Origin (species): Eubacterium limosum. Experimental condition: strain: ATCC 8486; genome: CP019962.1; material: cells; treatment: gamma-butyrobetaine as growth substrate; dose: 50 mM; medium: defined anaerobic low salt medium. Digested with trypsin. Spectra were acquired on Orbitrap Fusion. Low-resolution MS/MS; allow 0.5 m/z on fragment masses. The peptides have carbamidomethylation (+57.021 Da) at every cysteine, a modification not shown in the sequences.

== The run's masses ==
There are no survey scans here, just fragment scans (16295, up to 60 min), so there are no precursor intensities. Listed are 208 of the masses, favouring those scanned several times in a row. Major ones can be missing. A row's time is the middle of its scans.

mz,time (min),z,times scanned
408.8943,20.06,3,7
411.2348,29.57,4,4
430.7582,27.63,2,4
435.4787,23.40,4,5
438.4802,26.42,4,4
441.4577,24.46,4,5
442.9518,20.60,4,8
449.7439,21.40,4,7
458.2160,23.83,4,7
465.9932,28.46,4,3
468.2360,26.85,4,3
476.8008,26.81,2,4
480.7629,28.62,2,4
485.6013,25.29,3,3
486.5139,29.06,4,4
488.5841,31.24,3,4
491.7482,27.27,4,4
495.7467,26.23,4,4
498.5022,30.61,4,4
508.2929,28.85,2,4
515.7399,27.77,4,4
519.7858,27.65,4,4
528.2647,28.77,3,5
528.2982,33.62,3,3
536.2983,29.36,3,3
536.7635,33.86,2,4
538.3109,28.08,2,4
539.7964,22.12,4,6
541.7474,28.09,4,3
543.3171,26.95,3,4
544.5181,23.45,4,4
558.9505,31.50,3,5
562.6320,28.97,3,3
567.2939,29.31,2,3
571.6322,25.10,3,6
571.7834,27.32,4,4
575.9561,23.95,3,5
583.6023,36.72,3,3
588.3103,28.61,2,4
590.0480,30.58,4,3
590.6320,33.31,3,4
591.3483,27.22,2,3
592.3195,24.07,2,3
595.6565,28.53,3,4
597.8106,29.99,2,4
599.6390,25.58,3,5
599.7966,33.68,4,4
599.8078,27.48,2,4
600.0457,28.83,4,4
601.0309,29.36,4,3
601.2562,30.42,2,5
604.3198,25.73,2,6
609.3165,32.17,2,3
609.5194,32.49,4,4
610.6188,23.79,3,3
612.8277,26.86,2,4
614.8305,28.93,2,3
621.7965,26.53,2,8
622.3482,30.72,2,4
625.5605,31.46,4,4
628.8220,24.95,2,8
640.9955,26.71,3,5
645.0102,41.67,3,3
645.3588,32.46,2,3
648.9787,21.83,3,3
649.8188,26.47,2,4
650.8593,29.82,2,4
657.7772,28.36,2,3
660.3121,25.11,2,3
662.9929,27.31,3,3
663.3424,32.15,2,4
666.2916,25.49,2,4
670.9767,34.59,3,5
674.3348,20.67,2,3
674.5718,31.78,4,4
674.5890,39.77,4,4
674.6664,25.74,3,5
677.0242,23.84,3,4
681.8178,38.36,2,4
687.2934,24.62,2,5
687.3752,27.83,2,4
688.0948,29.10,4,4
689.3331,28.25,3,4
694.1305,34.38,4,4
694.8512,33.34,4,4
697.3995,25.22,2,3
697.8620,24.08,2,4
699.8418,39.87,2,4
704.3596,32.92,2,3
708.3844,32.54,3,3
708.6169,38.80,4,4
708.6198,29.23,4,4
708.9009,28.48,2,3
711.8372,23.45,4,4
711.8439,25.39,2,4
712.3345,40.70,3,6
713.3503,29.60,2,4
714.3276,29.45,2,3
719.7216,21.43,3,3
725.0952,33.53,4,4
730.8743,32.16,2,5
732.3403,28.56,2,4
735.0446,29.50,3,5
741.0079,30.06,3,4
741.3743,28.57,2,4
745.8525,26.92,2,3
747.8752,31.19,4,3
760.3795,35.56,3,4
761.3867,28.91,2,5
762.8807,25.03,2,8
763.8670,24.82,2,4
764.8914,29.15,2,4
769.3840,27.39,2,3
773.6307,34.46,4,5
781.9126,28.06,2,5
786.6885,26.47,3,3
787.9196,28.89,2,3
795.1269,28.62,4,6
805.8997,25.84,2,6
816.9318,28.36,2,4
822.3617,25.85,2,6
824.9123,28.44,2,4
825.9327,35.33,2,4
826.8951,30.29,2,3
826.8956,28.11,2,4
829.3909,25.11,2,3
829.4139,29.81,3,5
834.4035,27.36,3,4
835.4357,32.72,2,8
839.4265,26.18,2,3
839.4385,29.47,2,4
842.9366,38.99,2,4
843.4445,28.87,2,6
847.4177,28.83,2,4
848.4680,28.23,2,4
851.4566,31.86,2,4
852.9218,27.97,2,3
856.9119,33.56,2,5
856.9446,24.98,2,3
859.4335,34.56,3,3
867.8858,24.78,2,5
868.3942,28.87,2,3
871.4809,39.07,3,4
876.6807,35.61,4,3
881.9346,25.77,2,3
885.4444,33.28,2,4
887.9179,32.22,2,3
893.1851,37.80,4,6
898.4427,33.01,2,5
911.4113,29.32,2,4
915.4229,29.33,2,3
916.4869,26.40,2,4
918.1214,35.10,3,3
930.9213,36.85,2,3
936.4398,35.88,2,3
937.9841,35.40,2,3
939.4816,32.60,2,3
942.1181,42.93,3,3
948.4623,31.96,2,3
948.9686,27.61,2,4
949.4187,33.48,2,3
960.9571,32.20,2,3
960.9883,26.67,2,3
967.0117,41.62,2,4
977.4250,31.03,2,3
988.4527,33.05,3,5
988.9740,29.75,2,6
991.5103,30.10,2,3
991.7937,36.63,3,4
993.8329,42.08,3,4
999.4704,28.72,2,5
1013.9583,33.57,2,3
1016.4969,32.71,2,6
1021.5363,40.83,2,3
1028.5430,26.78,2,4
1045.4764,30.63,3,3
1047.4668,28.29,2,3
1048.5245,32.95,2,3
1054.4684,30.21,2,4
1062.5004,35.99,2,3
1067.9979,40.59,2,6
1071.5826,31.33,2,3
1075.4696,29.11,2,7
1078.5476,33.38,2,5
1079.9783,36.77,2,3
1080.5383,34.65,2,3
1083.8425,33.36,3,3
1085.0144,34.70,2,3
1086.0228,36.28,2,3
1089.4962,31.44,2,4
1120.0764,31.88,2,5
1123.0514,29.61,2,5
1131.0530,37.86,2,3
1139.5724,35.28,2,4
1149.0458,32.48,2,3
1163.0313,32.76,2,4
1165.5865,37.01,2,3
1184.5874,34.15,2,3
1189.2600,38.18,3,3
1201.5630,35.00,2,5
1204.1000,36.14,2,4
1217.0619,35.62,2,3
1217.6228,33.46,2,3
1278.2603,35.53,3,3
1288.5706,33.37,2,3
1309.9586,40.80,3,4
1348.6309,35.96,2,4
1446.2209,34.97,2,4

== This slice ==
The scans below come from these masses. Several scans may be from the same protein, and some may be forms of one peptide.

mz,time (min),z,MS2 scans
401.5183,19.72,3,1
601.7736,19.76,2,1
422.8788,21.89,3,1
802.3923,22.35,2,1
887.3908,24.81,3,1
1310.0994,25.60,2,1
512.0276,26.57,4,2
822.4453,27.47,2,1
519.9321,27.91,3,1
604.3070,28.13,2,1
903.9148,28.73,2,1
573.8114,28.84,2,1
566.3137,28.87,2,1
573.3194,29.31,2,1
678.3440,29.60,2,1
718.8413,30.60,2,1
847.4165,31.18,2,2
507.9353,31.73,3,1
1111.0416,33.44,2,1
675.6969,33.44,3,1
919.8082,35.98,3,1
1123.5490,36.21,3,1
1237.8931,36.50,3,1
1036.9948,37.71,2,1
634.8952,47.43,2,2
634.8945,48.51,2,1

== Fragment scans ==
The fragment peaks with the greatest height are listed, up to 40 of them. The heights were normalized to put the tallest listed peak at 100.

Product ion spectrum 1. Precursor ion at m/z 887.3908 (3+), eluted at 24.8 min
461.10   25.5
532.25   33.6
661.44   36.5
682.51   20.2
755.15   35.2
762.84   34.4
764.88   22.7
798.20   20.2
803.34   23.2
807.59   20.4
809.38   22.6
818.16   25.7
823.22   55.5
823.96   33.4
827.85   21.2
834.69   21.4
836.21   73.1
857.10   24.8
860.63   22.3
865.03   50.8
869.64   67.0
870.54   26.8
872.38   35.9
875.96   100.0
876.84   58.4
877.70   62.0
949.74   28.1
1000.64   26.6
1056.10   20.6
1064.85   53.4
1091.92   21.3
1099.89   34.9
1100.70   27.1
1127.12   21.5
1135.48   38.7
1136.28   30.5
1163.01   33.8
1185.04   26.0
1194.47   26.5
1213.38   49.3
Annotation: no ion series assigned
Peptide matches: unassigned

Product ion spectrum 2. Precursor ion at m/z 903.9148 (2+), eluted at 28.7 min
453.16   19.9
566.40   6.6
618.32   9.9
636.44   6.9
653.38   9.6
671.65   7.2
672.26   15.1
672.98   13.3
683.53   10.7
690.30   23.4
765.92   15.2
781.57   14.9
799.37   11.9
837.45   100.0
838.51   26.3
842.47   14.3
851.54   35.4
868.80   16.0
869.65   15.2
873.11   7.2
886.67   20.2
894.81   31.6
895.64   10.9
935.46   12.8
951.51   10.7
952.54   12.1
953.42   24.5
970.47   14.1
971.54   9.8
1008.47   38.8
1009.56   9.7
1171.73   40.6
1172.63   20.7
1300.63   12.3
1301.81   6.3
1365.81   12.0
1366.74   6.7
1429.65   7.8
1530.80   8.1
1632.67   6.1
Annotation:
| m/z | ion |
|---|---|
| 453.16 | y(3)+ +YDR |
| 566.40 | y(4)+ +L |
| 653.38 | y(5)+ +S |
| 837.45 | y(7)+ +PS |
| 951.51 | y(8)+ +N |
| 1008.47 | y(9)+ +G |
| 1171.73 | y(10)+ +Y |
| 1300.63 | y(11)+ +E |
| 1429.65 | y(12)+ +E |
| 1530.80 | y(13)+ +T |
| 765.92 | y(13)++ |
| 799.37 | b(6)+ |
| 970.47 | b(8)+ +GN |
| 1632.67 | b(14)+ |
| 618.32 | b(5)-H2O+ |
| 953.42 | b(8)-NH3+ |
| 894.81 | prec-H2O++ |
| 838.51 | y(7)+ isotope |
| 971.54 | b(8)+ isotope |
| 1009.56 | y(9)+ isotope |
| 1172.63 | y(10)+ isotope |
| 1301.81 | y(11)+ isotope |
Peptide matches:
1. YLTEEYGNPSSLYDR (prob. 99%)
From: cysteine desulfurase (PTZ04_11895, A0ABT5UPT0)

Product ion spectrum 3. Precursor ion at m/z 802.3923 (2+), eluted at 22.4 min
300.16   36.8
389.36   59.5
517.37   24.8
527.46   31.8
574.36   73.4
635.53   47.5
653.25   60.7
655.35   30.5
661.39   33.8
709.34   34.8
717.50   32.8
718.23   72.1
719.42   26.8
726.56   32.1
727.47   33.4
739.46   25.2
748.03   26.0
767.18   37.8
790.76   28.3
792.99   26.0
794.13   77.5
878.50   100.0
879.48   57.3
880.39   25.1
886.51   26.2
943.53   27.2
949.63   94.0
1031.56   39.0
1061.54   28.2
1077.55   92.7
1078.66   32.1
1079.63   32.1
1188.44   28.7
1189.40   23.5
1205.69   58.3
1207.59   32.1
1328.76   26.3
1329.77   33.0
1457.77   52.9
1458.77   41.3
Annotation:
| m/z | ion |
|---|---|
| 389.36 | y(3)+ +LEK |
| 517.37 | y(4)+ +Q |
| 574.36 | y(5)+ +G |
| 661.39 | y(6)+ +S |
| 878.50 | y(8)+ +CG |
| 949.63 | y(9)+ +A |
| 1077.55 | y(10)+ +Q |
| 1205.69 | y(11)+ +Q |
| 653.25 | y(12)++ +V |
| 717.50 | y(13)++ +E |
| 767.18 | y(14)++ +V |
| 300.16 | b(3)+ +AVE |
| 527.46 | b(5)+ +VQ |
| 655.35 | b(6)+ +Q |
| 726.56 | b(7)+ +A |
| 886.51 | b(8)+ +C |
| 943.53 | b(9)+ +G |
| 1328.76 | b(13)+ |
| 1457.77 | b(14)+ +E |
| 879.48 | y(8)+ isotope |
| 1078.66 | y(10)+ isotope |
| 1458.77 | b(14)+ isotope |
Peptide matches:
1. AVEVQQACGSGQLEK (prob. 99%)
From: cysteine desulfurase (PTZ04_11895, A0ABT5UPT0)

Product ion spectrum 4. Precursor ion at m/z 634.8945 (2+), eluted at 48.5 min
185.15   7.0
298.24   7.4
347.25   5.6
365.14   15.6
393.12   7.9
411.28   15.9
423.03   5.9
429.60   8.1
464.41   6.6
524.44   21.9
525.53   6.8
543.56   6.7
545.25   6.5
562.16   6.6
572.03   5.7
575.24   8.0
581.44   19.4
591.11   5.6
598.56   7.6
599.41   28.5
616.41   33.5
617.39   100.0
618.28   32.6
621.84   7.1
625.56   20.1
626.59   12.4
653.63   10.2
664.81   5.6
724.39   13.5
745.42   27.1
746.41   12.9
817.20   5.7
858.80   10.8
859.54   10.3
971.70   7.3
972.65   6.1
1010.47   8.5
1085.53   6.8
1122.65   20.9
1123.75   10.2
Annotation: no ion series assigned
Peptide matches: no reliable match

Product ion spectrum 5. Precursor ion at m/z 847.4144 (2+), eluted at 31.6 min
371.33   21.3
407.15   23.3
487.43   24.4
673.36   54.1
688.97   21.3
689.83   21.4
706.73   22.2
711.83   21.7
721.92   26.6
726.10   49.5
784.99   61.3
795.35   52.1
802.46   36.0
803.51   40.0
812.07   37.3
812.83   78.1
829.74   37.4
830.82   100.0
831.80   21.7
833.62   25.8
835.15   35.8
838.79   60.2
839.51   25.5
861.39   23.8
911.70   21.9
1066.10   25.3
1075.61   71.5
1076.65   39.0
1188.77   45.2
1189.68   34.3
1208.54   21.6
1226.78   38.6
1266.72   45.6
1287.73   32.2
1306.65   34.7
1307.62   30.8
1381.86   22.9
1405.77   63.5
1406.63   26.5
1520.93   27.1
Annotation:
| m/z | ion |
|---|---|
| 487.43 | y(4)+ |
| 673.36 | y(6)+ +GE |
| 802.46 | y(7)+ +E |
| 1075.61 | y(9)+ +CI |
| 1188.77 | y(10)+ +L |
| 1287.73 | y(11)+ +V |
| 726.10 | y(12)++ +Y |
| 407.15 | b(3)+ +NEY |
| 1306.65 | b(11)+ |
| 1405.77 | b(12)+ +V |
| 371.33 | y(3)-NH3+ |
| 838.79 | prec-H2O++ |
| 1076.65 | y(9)+ isotope |
| 1189.68 | y(10)+ isotope |
| 1307.62 | b(11)+ isotope |
| 1406.63 | b(12)+ isotope |
Peptide matches:
1. NEYVLCIEGEVVNR (prob. 99%)
From: Aspartate--tRNA ligase (aspS, A0AAC9QTV8)

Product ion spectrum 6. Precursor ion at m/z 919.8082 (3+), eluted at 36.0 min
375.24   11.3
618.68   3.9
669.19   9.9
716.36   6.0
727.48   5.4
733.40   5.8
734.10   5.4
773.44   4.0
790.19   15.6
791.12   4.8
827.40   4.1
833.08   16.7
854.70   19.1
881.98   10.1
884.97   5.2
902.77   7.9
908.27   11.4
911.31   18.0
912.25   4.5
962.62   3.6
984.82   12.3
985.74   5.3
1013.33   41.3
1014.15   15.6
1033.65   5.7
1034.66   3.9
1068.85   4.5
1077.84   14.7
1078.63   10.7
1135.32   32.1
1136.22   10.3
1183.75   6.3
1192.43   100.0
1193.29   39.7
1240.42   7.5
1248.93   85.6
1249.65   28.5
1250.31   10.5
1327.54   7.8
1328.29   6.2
Annotation:
| m/z | ion |
|---|---|
| 727.48 | y(7)+ |
| 618.68 | y(12)++ |
| 669.19 | y(13)++ +T |
| 854.70 | y(16)++ +EIE |
| 911.31 | y(17)++ +L |
| 984.82 | y(18)++ +F |
| 1013.33 | y(19)++ +G |
| 1077.84 | y(20)++ +E |
| 1135.32 | y(21)++ +D |
| 1192.43 | y(22)++ +N |
| 1248.93 | y(23)++ +L |
| 833.08 | y(23)+++ |
| 881.98 | y(24)+++ +F |
| 375.24 | b(3)+ +NFL |
| 716.36 | b(6)-NH3+ |
| 773.44 | b(7)-NH3+ |
| 790.19 | y(15)++ or b(7)+ |
Peptide matches:
1. NFLNDEGFLEIETPILGKPTPEGAR (prob. 99%)
From: Aspartate--tRNA ligase (aspS, A0AAC9QTV8)

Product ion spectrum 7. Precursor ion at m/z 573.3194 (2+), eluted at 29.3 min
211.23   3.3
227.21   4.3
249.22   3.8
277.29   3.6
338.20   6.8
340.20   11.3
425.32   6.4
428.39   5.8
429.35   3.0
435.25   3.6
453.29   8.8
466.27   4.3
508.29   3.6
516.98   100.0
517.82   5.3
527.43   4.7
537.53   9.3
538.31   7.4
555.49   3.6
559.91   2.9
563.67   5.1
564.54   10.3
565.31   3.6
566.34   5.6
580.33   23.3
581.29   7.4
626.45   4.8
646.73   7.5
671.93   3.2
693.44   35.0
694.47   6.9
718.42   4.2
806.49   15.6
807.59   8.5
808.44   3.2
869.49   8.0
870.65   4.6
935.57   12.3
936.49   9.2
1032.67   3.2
Annotation:
| m/z | ion |
|---|---|
| 338.20 | y(2)+ +YR |
| 466.27 | y(3)+ +Q |
| 580.33 | y(4)+ +N |
| 693.44 | y(5)+ +L |
| 806.49 | y(6)+ +I |
| 935.57 | y(7)+ +E |
| 1032.67 | y(8)+ +P |
| 516.98 | y(8)++ |
| 211.23 | b(2)+ +LP |
| 340.20 | b(3)+ +E |
| 453.29 | b(4)+ +I |
| 566.34 | b(5)+ +L |
| 808.44 | b(7)+ +NQ |
| 435.25 | b(4)-H2O+ |
| 425.32 | a(4)+ |
| 564.54 | prec-H2O++ |
| 581.29 | y(4)+ isotope |
| 694.47 | y(5)+ isotope |
| 807.59 | y(6)+ isotope |
| 936.49 | y(7)+ isotope |
Peptide matches:
1. LPEILNQYR (prob. 99%)
From: NAD(P)H-dependent oxidoreductase subunit E (B2M23_16035, A0AAC9W4A6)

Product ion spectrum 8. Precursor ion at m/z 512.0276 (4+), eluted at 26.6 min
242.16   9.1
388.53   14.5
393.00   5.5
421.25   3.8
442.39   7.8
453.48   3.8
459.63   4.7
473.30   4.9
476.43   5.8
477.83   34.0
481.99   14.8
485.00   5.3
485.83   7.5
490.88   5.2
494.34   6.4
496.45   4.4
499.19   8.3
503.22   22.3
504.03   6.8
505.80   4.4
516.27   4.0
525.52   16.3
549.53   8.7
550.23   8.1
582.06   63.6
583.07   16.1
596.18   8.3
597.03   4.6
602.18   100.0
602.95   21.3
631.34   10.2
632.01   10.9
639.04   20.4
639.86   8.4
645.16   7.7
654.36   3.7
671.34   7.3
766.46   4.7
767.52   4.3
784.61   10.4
Annotation:
| m/z | ion |
|---|---|
| 473.30 | y(4)+ |
| 481.99 | y(9)++ |
| 525.52 | y(10)++ +S |
| 582.06 | y(11)++ +L |
| 388.53 | y(11)+++ |
| 631.34 | y(12)++ +V |
| 549.53 | y(16)+++ |
| 602.18 | y(18)+++ +GT |
| 242.16 | b(2)+ +LQ |
| 671.34 | b(7)+ |
| 784.61 | b(8)+ +L |
| 499.19 | b(10)++ +VL |
| 654.36 | b(7)-NH3+ |
| 766.46 | b(8)-H2O+ |
Peptide matches:
1. LQGTGVDLVLSGHTHGGQIR (prob. 99%)
From: Metallophosphoesterase (PTZ04_09825, A0ABT5UNP0)

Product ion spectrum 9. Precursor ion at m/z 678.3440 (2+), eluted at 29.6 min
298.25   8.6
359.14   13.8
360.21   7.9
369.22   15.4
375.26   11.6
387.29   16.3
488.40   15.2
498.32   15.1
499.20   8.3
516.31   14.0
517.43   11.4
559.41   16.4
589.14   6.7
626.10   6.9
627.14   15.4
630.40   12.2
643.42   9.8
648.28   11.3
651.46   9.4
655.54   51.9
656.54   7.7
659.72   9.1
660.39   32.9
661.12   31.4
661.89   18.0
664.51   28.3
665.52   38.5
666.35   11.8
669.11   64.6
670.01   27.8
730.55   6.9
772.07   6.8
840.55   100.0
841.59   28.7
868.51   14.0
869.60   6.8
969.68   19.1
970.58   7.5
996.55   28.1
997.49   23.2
Annotation:
| m/z | ion |
|---|---|
| 375.26 | y(3)+ +EAR |
| 488.40 | y(4)+ +L |
| 559.41 | y(5)+ +A |
| 630.40 | y(6)+ +A |
| 840.55 | y(8)+ +PL |
| 969.68 | y(9)+ +E |
| 387.29 | b(4)+ |
| 516.31 | b(5)+ +E |
| 868.51 | b(9)+ |
| 298.25 | b(3)-H2O+ |
| 369.22 | b(4)-H2O+ |
| 498.32 | b(5)-H2O+ |
| 669.11 | prec-H2O++ |
| 841.59 | y(8)+ isotope |
| 869.60 | b(9)+ isotope |
| 970.58 | y(9)+ isotope |
Peptide matches:
1. EDAAEPLAALEAR (prob. 99%)
From: Metallophosphoesterase (PTZ04_09825, A0ABT5UNP0)

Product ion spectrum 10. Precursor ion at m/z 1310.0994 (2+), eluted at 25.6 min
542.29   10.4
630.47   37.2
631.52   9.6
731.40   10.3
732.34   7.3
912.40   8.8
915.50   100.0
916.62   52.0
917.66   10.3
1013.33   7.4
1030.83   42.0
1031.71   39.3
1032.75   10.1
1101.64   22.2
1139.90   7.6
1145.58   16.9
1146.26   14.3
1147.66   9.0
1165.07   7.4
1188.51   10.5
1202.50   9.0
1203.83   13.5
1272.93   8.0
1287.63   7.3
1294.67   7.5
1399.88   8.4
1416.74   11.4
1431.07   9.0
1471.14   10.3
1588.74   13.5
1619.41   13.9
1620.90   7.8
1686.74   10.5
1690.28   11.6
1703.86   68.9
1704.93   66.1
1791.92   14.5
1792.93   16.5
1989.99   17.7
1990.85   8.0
Annotation:
| m/z | ion |
|---|---|
| 630.47 | y(6)+ |
| 731.40 | y(7)+ +T |
| 915.50 | y(9)+ +PS |
| 1101.64 | y(11)+ +AD |
| 1202.50 | y(12)+ +T |
| 1431.07 | y(14)+ +EV |
| 1188.51 | b(12)+ |
| 1416.74 | b(14)+ +EV |
| 1588.74 | b(16)+ +TA |
| 1703.86 | b(17)+ +D |
| 1013.33 | y(10)-NH3+ |
| 542.29 | b(5)-NH3+ |
| 912.40 | b(9)-NH3+ |
| 1399.88 | b(14)-NH3+ |
| 1686.74 | b(17)-NH3+ |
| 1030.83 | y(21)++ or y(10)+ |
| 631.52 | y(6)+ isotope |
| 916.62 | y(9)+ isotope |
| 1704.93 | b(17)+ isotope |
Peptide matches:
1. NNTTQPGDTAGMEVTADPSTPEGTVK at M+1 (prob. 90%)
From: Lipoprotein (B2M23_17545, A0AAC9W4I9)

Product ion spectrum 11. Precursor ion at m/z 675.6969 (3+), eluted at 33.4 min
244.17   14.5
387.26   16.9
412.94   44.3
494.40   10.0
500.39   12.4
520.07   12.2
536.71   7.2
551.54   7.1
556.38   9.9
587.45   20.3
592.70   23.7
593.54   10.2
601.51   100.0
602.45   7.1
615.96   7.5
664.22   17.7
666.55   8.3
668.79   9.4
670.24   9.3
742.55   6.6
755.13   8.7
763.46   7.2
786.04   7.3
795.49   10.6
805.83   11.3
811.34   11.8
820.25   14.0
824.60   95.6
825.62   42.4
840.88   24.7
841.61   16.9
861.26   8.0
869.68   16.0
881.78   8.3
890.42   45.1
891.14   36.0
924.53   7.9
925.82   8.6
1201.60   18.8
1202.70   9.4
Annotation:
| m/z | ion |
|---|---|
| 387.26 | y(3)+ +VLR |
| 500.39 | y(4)+ +L |
| 824.60 | y(7)+ +PNL |
| 412.94 | y(7)++ |
| 494.40 | y(8)++ +Y |
| 551.54 | y(9)++ +N |
| 615.96 | y(10)++ +E |
| 890.42 | y(15)++ |
| 795.49 | b(8)+ |
| 924.53 | b(9)+ +E |
| 520.07 | b(10)++ +N |
| 1201.60 | b(11)+ +Y |
| 601.51 | b(11)++ |
| 763.46 | b(14)++ +PNL |
| 820.25 | b(15)++ +L |
| 869.68 | b(16)++ +V |
| 825.62 | y(7)+ isotope |
| 1202.70 | b(11)+ isotope |
Peptide matches:
1. GSTHADLIENYPNLLVLR (prob. 99%)
From: Histidinol-phosphate aminotransferase (hisC, A0ABT5USQ0)

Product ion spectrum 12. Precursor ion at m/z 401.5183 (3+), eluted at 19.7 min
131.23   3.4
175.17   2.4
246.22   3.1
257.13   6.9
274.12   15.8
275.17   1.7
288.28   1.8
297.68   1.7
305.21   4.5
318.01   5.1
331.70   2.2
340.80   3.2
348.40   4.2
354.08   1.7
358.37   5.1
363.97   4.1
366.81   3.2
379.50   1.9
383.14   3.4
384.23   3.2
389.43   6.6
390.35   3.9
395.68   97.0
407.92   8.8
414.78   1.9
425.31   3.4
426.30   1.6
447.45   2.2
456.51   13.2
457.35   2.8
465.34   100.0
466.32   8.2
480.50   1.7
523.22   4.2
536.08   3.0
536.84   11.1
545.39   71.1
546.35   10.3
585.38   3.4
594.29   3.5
Annotation:
| m/z | ion |
|---|---|
| 175.17 | y(1)+ +R |
| 425.31 | y(3)+ +HI |
| 585.38 | y(4)+ +C |
| 407.92 | y(7)++ +GTA |
| 465.34 | y(8)++ +D |
| 545.39 | y(9)++ +C |
| 456.51 | y(8)-H2O++ |
| 246.22 | a(2)+ |
| 274.12 | b(2)+ or b(5)++ |
| 395.68 | prec-H2O+++ |
Peptide matches:
1. LCDGTACHIR (prob. 99%)
From: NAD(P)H-dependent oxidoreductase subunit E (B2M23_16035, A0AAC9W4A6)

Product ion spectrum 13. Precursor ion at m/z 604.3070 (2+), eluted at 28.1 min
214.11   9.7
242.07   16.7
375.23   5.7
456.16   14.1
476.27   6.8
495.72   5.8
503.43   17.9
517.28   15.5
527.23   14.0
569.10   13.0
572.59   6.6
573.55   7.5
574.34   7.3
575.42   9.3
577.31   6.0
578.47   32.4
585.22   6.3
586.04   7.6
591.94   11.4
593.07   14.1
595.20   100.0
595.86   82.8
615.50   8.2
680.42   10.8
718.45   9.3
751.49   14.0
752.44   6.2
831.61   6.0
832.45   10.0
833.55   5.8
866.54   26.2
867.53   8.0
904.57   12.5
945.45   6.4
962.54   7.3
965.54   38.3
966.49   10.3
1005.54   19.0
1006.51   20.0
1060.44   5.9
Annotation:
| m/z | ion |
|---|---|
| 476.27 | y(4)+ |
| 718.45 | y(6)+ +IE |
| 904.57 | y(8)+ +GE |
| 1005.54 | y(9)+ +T |
| 503.43 | y(9)++ |
| 831.61 | b(8)+ |
| 962.54 | b(9)+ +M |
| 585.22 | b(6)-H2O+ |
| 945.45 | b(9)-NH3+ |
| 595.20 | prec-H2O++ |
Peptide matches:
1. MATGEIEVMVK (prob. 99%)
From: Aspartate--tRNA ligase (aspS, A0AAC9QTV8)

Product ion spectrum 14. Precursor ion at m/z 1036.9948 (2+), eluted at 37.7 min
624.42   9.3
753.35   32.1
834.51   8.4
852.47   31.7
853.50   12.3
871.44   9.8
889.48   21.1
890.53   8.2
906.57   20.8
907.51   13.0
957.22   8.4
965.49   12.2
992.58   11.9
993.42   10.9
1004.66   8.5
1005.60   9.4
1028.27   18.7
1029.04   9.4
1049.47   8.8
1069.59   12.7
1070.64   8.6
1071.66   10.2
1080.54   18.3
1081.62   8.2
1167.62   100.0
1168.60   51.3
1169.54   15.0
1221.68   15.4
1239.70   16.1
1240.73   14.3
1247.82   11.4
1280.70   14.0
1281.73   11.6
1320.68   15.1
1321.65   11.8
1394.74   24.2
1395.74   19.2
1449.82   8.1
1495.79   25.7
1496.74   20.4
Annotation:
| m/z | ion |
|---|---|
| 624.42 | y(5)+ |
| 753.35 | y(6)+ +E |
| 852.47 | y(7)+ +V |
| 965.49 | y(8)+ +I |
| 1080.54 | y(9)+ +D |
| 1167.62 | y(10)+ +S |
| 1280.70 | y(11)+ +I |
| 1394.74 | y(12)+ +N |
| 1495.79 | y(13)+ +T |
| 906.57 | b(8)+ |
| 1221.68 | b(11)+ +SDI |
| 1320.68 | b(12)+ +V |
| 1449.82 | b(13)+ +E |
| 834.51 | y(7)-H2O+ |
| 889.48 | b(8)-NH3+ |
| 1028.27 | prec-H2O++ |
| 853.50 | y(7)+ isotope |
| 890.53 | b(8)-NH3+ isotope |
| 907.51 | b(8)+ isotope |
| 1081.62 | y(9)+ isotope |
| 1168.60 | y(10)+ isotope |
| 1281.73 | y(11)+ isotope |
| 1321.65 | b(12)+ isotope |
| 1395.74 | y(12)+ isotope |
| 1496.74 | y(13)+ isotope |
Peptide matches:
1. FGMELTNISDIVENSEFK (prob. 99%)
From: Aspartate--tRNA ligase (aspS, A0AAC9QTV8)

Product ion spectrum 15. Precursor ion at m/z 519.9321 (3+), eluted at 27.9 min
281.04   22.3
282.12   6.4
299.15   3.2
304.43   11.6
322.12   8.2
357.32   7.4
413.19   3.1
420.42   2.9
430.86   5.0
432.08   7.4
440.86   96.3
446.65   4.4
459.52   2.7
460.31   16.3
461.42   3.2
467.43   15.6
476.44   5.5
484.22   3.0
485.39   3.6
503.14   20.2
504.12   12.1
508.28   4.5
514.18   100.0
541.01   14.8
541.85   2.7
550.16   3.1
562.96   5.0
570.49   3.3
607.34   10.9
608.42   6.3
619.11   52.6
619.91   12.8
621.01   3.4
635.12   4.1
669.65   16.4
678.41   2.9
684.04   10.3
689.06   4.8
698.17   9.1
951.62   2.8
Annotation:
| m/z | ion |
|---|---|
| 460.31 | y(4)+ |
| 607.34 | y(5)+ +F |
| 304.43 | y(5)++ |
| 678.41 | y(6)+ +A |
| 570.49 | y(11)++ |
| 619.11 | y(12)++ +P |
| 669.65 | y(13)++ +T |
| 698.17 | y(14)++ +G |
| 322.12 | b(3)+ +YGT |
| 440.86 | b(9)++ |
| 951.62 | b(10)+ +A |
| 476.44 | b(10)++ |
| 467.43 | b(10)-H2O++ |
| 541.01 | b(11)-H2O++ |
| 514.18 | prec-H2O+++ |
| 461.42 | y(4)+ isotope |
Peptide matches:
1. YGTPPHGGLAFGLDR (prob. 99%)
From: Aspartate--tRNA ligase (aspS, A0AAC9QTV8)

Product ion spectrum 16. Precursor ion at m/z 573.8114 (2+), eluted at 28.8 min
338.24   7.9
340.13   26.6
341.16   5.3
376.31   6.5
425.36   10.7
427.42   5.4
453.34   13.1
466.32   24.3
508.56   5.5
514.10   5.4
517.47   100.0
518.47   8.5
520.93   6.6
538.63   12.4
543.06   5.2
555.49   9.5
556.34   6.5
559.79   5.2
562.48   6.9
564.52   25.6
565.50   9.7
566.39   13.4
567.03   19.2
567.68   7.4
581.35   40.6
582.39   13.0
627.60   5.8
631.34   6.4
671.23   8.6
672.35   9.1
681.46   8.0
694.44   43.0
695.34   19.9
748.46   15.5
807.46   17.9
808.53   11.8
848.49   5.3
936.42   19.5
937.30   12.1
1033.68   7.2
Against scan 7, the neutral mass is about 0.98 Da heavier. Recurring here: that scan's b(3)+, b(4)+, b(5)+, y(2)+, y(3)+ and y(8)++.
Annotation:
| m/z | ion |
|---|---|
| 338.24 | y(2)+ +YR |
| 466.32 | y(3)+ +Q |
| 581.35 | y(4)+ +N(deam) |
| 694.44 | y(5)+ +L |
| 807.46 | y(6)+ +I |
| 936.42 | y(7)+ +E |
| 1033.68 | y(8)+ +P |
| 517.47 | y(8)++ |
| 340.13 | b(3)+ +LPE |
| 453.34 | b(4)+ +I |
| 566.39 | b(5)+ +L |
| 681.46 | b(6)+ +N(deam) |
| 425.36 | a(4)+ |
| 582.39 | y(4)+ isotope |
| 695.34 | y(5)+ isotope |
| 808.53 | y(6)+ isotope |
| 937.30 | y(7)+ isotope |
Peptide matches:
1. LPEILN(deam)QYR (prob. 98%)
From: NAD(P)H-dependent oxidoreductase subunit E (B2M23_16035, A0AAC9W4A6)

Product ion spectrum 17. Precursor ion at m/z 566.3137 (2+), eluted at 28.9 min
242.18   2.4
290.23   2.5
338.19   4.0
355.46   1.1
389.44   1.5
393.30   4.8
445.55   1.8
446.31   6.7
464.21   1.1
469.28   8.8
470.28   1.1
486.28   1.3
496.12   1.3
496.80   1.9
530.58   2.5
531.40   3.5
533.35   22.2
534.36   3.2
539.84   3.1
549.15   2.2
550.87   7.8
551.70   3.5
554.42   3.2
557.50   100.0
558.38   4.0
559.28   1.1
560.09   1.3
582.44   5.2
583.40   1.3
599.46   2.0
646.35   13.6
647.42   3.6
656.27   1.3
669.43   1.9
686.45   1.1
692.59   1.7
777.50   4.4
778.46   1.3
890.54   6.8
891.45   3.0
Annotation:
| m/z | ion |
|---|---|
| 290.23 | y(2)+ +DR |
| 446.31 | y(4)+ +GV |
| 533.35 | y(5)+ +S |
| 646.35 | y(6)+ +I |
| 777.50 | y(7)+ +M |
| 890.54 | y(8)+ +L |
| 242.18 | b(2)+ +QI |
| 599.46 | b(5)+ +LMI |
| 686.45 | b(6)+ +S |
| 338.19 | b(3)-NH3+ |
| 469.28 | b(4)-NH3+ |
| 582.44 | b(5)-NH3+ |
| 557.50 | prec-H2O++ |
| 470.28 | b(4)-NH3+ isotope |
| 534.36 | y(5)+ isotope |
| 583.40 | b(5)-NH3+ isotope |
| 647.42 | y(6)+ isotope |
| 778.46 | y(7)+ isotope |
| 891.45 | y(8)+ isotope |
Peptide matches:
1. QILMISGVDR (prob. 99%)
From: Aspartate--tRNA ligase (aspS, A0AAC9QTV8)

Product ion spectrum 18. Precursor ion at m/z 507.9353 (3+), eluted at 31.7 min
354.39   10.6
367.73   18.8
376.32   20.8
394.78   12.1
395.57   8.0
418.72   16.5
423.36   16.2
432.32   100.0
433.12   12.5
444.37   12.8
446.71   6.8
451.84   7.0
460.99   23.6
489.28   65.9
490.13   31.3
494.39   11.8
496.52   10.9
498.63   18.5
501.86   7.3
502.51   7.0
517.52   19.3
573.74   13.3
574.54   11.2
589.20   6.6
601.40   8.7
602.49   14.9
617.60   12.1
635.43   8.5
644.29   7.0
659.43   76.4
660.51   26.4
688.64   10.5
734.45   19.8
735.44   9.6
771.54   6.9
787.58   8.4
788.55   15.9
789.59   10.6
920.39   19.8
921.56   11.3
Annotation:
| m/z | ion |
|---|---|
| 376.32 | y(4)+ |
| 489.28 | y(5)+ +I |
| 602.49 | y(6)+ +I |
| 659.43 | y(7)+ +G |
| 788.55 | y(8)+ +E |
| 394.78 | y(8)++ |
| 444.37 | y(9)++ +V |
| 501.86 | y(10)++ +D |
| 635.43 | b(6)+ |
| 734.45 | b(7)+ +V |
| 367.73 | b(7)++ |
| 432.32 | b(8)++ +E |
| 460.99 | b(9)++ +G |
| 517.52 | b(10)++ +I |
| 573.74 | b(11)++ +I |
| 617.60 | b(12)++ +S |
| 688.64 | b(14)++ +AA |
| 771.54 | y(8)-NH3+ |
| 451.84 | b(9)-H2O++ |
| 423.36 | b(4)+ or b(8)-H2O++ |
| 660.51 | y(7)+ isotope |
| 735.44 | b(7)+ isotope |
Peptide matches:
1. N(deam)GHIPDVEGIISAAK (prob. 95%)
From: Histidinol-phosphate aminotransferase (hisC, A0ABT5USQ0)

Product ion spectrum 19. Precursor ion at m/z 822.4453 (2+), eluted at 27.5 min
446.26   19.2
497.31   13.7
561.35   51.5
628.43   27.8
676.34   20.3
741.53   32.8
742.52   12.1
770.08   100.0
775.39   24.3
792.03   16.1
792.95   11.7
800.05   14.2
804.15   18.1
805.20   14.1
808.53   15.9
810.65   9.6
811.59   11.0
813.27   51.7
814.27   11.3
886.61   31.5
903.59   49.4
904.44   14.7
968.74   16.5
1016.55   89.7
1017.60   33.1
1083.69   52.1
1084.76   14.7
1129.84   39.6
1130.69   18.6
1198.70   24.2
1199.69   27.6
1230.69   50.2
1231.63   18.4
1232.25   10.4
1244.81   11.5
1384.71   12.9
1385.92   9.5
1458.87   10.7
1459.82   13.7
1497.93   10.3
Annotation: no ion series assigned
Peptide matches: unassigned

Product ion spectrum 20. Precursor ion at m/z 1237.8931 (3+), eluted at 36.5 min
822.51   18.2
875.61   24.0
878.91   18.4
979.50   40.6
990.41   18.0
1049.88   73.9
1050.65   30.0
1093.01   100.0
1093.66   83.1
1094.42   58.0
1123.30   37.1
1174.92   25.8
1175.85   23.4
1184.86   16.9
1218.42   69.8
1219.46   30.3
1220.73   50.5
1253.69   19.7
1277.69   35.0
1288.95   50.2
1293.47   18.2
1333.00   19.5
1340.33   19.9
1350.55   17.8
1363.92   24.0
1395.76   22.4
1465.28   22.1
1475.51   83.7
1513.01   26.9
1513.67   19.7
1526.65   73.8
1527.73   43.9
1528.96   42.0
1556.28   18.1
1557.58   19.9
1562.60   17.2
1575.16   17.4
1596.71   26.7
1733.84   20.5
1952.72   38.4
Annotation:
| m/z | ion |
|---|---|
| 875.61 | y(8)+ |
| 1253.69 | y(11)+ +TYN |
| 1049.88 | y(18)++ |
| 1093.01 | y(19)++ +S |
| 1174.92 | y(20)++ +Y |
| 1218.42 | y(21)++ +S |
| 1513.01 | y(26)++ |
| 1556.28 | y(27)++ +S |
| 1363.92 | b(13)+ |
| 1526.65 | b(14)+ +Y |
| 1952.72 | b(18)+ |
| 1475.51 | b(26)++ |
| 1575.16 | b(28)++ +AE |
| 1596.71 | b(15)-NH3+ |
| 1220.73 | b(22)-H2O++ |
| 1527.73 | b(14)+ isotope |
Peptide matches:
1. NAEGDISGYQQLSYSPEIYNDLTYNIAENADDK at M+1 (prob. 40%)
2. NAEGDISGYQQLSYSPEIYNDITYNIAENADDK at M+1 (prob. 40%)
3. something else (prob. 20%)
From: Lipoprotein (PTZ04_14415, A0ABT5UR70), if the peptide is right

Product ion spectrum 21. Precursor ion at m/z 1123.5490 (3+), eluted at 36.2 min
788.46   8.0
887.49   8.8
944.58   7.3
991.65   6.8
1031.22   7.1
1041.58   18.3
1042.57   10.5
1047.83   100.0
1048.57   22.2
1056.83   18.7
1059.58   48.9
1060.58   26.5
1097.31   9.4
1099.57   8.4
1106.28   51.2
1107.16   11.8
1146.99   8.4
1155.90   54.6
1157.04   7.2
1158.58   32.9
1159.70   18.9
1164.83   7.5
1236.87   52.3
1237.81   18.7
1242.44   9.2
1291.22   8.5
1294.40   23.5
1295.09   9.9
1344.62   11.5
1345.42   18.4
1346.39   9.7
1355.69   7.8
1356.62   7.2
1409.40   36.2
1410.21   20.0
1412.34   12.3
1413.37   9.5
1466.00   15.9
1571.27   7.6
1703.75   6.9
Annotation:
| m/z | ion |
|---|---|
| 788.46 | y(8)+ |
| 887.49 | y(9)+ +V |
| 944.58 | y(10)+ +G |
| 1059.58 | y(11)+ +N(deam) |
| 1158.58 | y(12)+ +V |
| 1031.22 | y(20)++ |
| 1236.87 | y(24)++ |
| 1294.40 | y(25)++ +D |
| 1344.62 | y(26)++ +T |
| 1409.40 | y(27)++ +E |
| 1466.00 | y(28)++ +L |
| 1056.83 | b(19)++ |
| 1106.28 | b(20)++ +V |
| 1155.90 | b(21)++ +V |
| 1291.22 | b(24)++ +N(deam)GV |
| 1355.69 | b(25)++ +E |
| 1412.34 | b(26)++ +L |
| 1097.31 | b(20)-H2O++ |
| 1041.58 | y(11)-H2O+ or y(30)-H2O+++ |
| 1146.99 | b(21)-NH3++ or b(21)-H2O++ |
| 1060.58 | y(11)+ isotope |
| 1159.70 | y(12)+ isotope |
Peptide matches:
1. DLPLLETDPSQVHADAYDMVVN(deam)GVELGGGSIR (prob. 90%)
From: Aspartate--tRNA ligase (aspS, A0AAC9QTV8)

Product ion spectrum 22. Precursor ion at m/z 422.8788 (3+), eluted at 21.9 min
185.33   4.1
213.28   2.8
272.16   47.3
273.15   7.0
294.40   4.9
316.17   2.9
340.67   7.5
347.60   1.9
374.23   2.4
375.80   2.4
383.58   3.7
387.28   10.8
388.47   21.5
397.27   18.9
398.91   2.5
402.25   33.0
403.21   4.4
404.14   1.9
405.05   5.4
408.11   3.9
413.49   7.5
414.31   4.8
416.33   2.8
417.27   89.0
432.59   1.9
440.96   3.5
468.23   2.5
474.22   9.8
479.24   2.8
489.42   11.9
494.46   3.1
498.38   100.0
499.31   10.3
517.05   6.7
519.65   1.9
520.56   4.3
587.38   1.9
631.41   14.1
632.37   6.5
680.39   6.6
Annotation:
| m/z | ion |
|---|---|
| 272.16 | y(2)+ +PR |
| 387.28 | y(3)+ +D |
| 474.22 | y(4)+ +S |
| 587.38 | y(5)+ +L |
| 375.80 | y(6)++ +Y |
| 680.39 | b(5)+ |
| 340.67 | b(5)++ |
| 397.27 | b(6)++ +L |
| 440.96 | b(7)++ +S |
| 498.38 | b(8)++ +D |
| 388.47 | b(6)-H2O++ |
| 489.42 | b(8)-H2O++ |
| 417.27 | prec-H2O+++ |
Peptide matches:
1. HHEIYLSDPR (prob. 99%)
From: Transcriptional regulator (B2M23_01970, A0AAC9W1T5)

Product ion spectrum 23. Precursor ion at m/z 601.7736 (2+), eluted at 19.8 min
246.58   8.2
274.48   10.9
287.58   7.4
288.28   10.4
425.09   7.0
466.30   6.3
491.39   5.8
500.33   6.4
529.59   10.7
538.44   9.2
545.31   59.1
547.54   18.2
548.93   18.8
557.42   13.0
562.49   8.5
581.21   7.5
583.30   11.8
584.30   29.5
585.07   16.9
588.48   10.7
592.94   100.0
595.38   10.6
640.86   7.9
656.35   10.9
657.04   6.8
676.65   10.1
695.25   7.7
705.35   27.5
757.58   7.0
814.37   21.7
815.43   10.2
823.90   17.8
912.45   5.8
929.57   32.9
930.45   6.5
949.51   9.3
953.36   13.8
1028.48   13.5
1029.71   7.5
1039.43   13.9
Annotation:
| m/z | ion |
|---|---|
| 288.28 | y(2)+ +IR |
| 425.09 | y(3)+ +H |
| 656.35 | y(5)+ +AC |
| 757.58 | y(6)+ +T |
| 814.37 | y(7)+ +G |
| 929.57 | y(8)+ +D |
| 545.31 | y(9)++ +C |
| 1028.48 | b(9)+ |
| 912.45 | y(8)-NH3+ |
| 592.94 | prec-H2O++ |
| 815.43 | y(7)+ isotope |
| 930.45 | y(8)+ isotope |
Peptide matches:
1. LCDGTACHIR (prob. 99%)
From: NAD(P)H-dependent oxidoreductase subunit E (B2M23_16035, A0AAC9W4A6)

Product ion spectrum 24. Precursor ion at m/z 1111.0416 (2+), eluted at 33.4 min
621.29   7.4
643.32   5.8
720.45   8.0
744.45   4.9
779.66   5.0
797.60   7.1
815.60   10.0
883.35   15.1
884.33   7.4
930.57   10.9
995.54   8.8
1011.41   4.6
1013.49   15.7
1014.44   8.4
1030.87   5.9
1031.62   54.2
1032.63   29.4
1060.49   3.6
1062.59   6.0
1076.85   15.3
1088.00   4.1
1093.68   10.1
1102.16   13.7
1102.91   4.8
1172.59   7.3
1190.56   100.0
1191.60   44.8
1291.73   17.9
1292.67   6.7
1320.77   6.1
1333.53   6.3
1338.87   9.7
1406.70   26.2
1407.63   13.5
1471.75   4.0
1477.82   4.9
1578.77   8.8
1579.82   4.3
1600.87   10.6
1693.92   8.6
Annotation:
| m/z | ion |
|---|---|
| 621.29 | y(5)+ |
| 720.45 | y(6)+ +V |
| 883.35 | y(7)+ +Y |
| 1093.68 | y(9)+ +PI |
| 1190.56 | y(10)+ +P |
| 1291.73 | y(11)+ +T |
| 1406.70 | y(12)+ +D |
| 1477.82 | y(13)+ +A |
| 1578.77 | y(14)+ +T |
| 1693.92 | y(15)+ +D |
| 1011.41 | y(18)++ +TIL |
| 643.32 | b(6)+ |
| 744.45 | b(7)+ +T |
| 815.60 | b(8)+ +A |
| 930.57 | b(9)+ +D |
| 1031.62 | b(10)+ +T |
| 1338.87 | b(13)+ +PPI |
| 1600.87 | b(15)+ +YV |
| 1172.59 | y(10)-H2O+ |
| 797.60 | b(8)-H2O+ |
| 1013.49 | b(10)-H2O+ |
| 1320.77 | b(13)-H2O+ |
| 1102.16 | prec-H2O++ |
| 884.33 | y(7)+ isotope |
| 1014.44 | b(10)-H2O+ isotope |
| 1032.63 | b(10)+ isotope |
| 1191.60 | y(10)+ isotope |
| 1292.67 | y(11)+ isotope |
| 1407.63 | y(12)+ isotope |
| 1579.82 | y(14)+ isotope |
Peptide matches:
1. SLTILDTADTPPIYVEDDDK (prob. 99%)
From: Aspartate--tRNA ligase (aspS, A0AAC9QTV8)

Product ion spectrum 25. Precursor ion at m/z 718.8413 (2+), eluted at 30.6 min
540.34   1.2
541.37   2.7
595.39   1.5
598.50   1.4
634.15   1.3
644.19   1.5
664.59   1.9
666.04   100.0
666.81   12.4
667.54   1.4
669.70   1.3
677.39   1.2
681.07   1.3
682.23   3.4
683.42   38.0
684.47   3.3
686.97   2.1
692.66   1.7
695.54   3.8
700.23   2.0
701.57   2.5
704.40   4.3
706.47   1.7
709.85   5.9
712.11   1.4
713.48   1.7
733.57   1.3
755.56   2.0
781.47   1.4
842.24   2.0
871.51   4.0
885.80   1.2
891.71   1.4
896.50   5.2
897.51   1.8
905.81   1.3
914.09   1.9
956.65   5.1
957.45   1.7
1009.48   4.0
Annotation:
| m/z | ion |
|---|---|
| 682.23 | y(6)+ |
| 896.50 | y(8)+ +DV |
| 1009.48 | y(9)+ +I |
| 541.37 | b(5)+ |
| 755.56 | b(7)+ +DV |
| 709.85 | prec-H2O++ |
| 897.51 | y(8)+ isotope |
Peptide matches:
1. GLAWIDVSDGEM(ox)K (prob. 90%)
From: Aspartate--tRNA ligase (aspS, A0AAC9QTV8)

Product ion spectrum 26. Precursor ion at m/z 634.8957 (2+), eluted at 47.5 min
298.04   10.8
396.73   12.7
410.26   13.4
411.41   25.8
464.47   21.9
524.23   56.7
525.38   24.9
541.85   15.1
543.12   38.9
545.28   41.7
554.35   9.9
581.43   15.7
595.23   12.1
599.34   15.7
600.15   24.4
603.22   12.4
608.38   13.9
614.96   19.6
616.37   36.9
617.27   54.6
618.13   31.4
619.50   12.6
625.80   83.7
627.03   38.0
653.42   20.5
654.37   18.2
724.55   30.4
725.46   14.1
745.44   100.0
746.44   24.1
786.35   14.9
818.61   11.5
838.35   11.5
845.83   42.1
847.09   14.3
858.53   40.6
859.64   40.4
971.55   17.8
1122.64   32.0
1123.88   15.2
Annotation: no ion series assigned
Peptide matches: no confident match

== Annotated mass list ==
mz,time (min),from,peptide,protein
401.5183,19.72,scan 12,LCDGTACHIR,NAD(P)H-dependent oxidoreductase subunit E (A0AAC9W4A6)
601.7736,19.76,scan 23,LCDGTACHIR,NAD(P)H-dependent oxidoreductase subunit E (A0AAC9W4A6)
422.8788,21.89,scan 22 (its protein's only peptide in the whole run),HHEIYLSDPR,Transcriptional regulator (A0AAC9W1T5) (rests on one peptide)
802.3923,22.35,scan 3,AVEVQQACGSGQLEK,cysteine desulfurase (A0ABT5UPT0)
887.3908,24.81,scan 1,no label,-
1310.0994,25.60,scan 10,NNTTQPGDTAGMEVTADPSTPEGTVK at M+1,Lipoprotein (A0AAC9W4I9)
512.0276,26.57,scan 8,LQGTGVDLVLSGHTHGGQIR,Metallophosphoesterase (A0ABT5UNP0)
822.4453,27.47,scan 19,no label,-
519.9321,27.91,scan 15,YGTPPHGGLAFGLDR,aspS
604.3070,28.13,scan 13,MATGEIEVMVK,aspS
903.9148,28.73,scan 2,YLTEEYGNPSSLYDR,cysteine desulfurase (A0ABT5UPT0)
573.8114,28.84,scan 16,LPEILN(deam)QYR,NAD(P)H-dependent oxidoreductase subunit E (A0AAC9W4A6)
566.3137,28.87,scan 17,QILMISGVDR,aspS
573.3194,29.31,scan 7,LPEILNQYR,NAD(P)H-dependent oxidoreductase subunit E (A0AAC9W4A6)
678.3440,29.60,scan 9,EDAAEPLAALEAR,Metallophosphoesterase (A0ABT5UNP0)
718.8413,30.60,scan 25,GLAWIDVSDGEM(ox)K,aspS
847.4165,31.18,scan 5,NEYVLCIEGEVVNR,aspS
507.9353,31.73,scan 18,N(deam)GHIPDVEGIISAAK,hisC
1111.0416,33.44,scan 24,SLTILDTADTPPIYVEDDDK,aspS
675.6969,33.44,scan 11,GSTHADLIENYPNLLVLR,hisC
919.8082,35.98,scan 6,NFLNDEGFLEIETPILGKPTPEGAR,aspS
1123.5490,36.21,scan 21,DLPLLETDPSQVHADAYDMVVN(deam)GVELGGGSIR,aspS
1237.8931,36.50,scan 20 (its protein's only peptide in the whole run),NAEGDISGYQQLSYSPEIYNDLTYNIAENADDK at M+1 (only a guess),"Lipoprotein (A0ABT5UR70), if the peptide is right (rests on one peptide)"
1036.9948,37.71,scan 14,FGMELTNISDIVENSEFK,aspS
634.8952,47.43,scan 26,no label,-
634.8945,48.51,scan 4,no label,-

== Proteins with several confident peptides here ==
- Scans 2 and 3: 2 peptides of cysteine desulfurase (PTZ04_11895, A0ABT5UPT0). These scans cover residues 27-41 and 253-267 of its 388 residues.
- Scans 5, 6, 13, 14, 15, 17, 21, 24 and 25: 9 peptides of Aspartate--tRNA ligase (aspS, A0AAC9QTV8). These scans cover residues 70-83, 92-122, 157-181, 206-215, 296-313, 356-368, 462-493 and 527-541 of its 591 residues.
- Scans 7, 12, 16 and 23: 2 peptides of NAD(P)H-dependent oxidoreductase subunit E (B2M23_16035, A0AAC9W4A6). These scans cover residues 78-87 and 145-153 of its 162 residues.
- Scans 8 and 9: 2 peptides of Metallophosphoesterase (PTZ04_09825, A0ABT5UNP0). These scans cover residues 91-103 and 190-209 of its 268 residues.
- Scans 11 and 18: 2 peptides of Histidinol-phosphate aminotransferase (hisC, A0ABT5USQ0). These scans cover residues 130-144 and 191-208 of its 350 residues.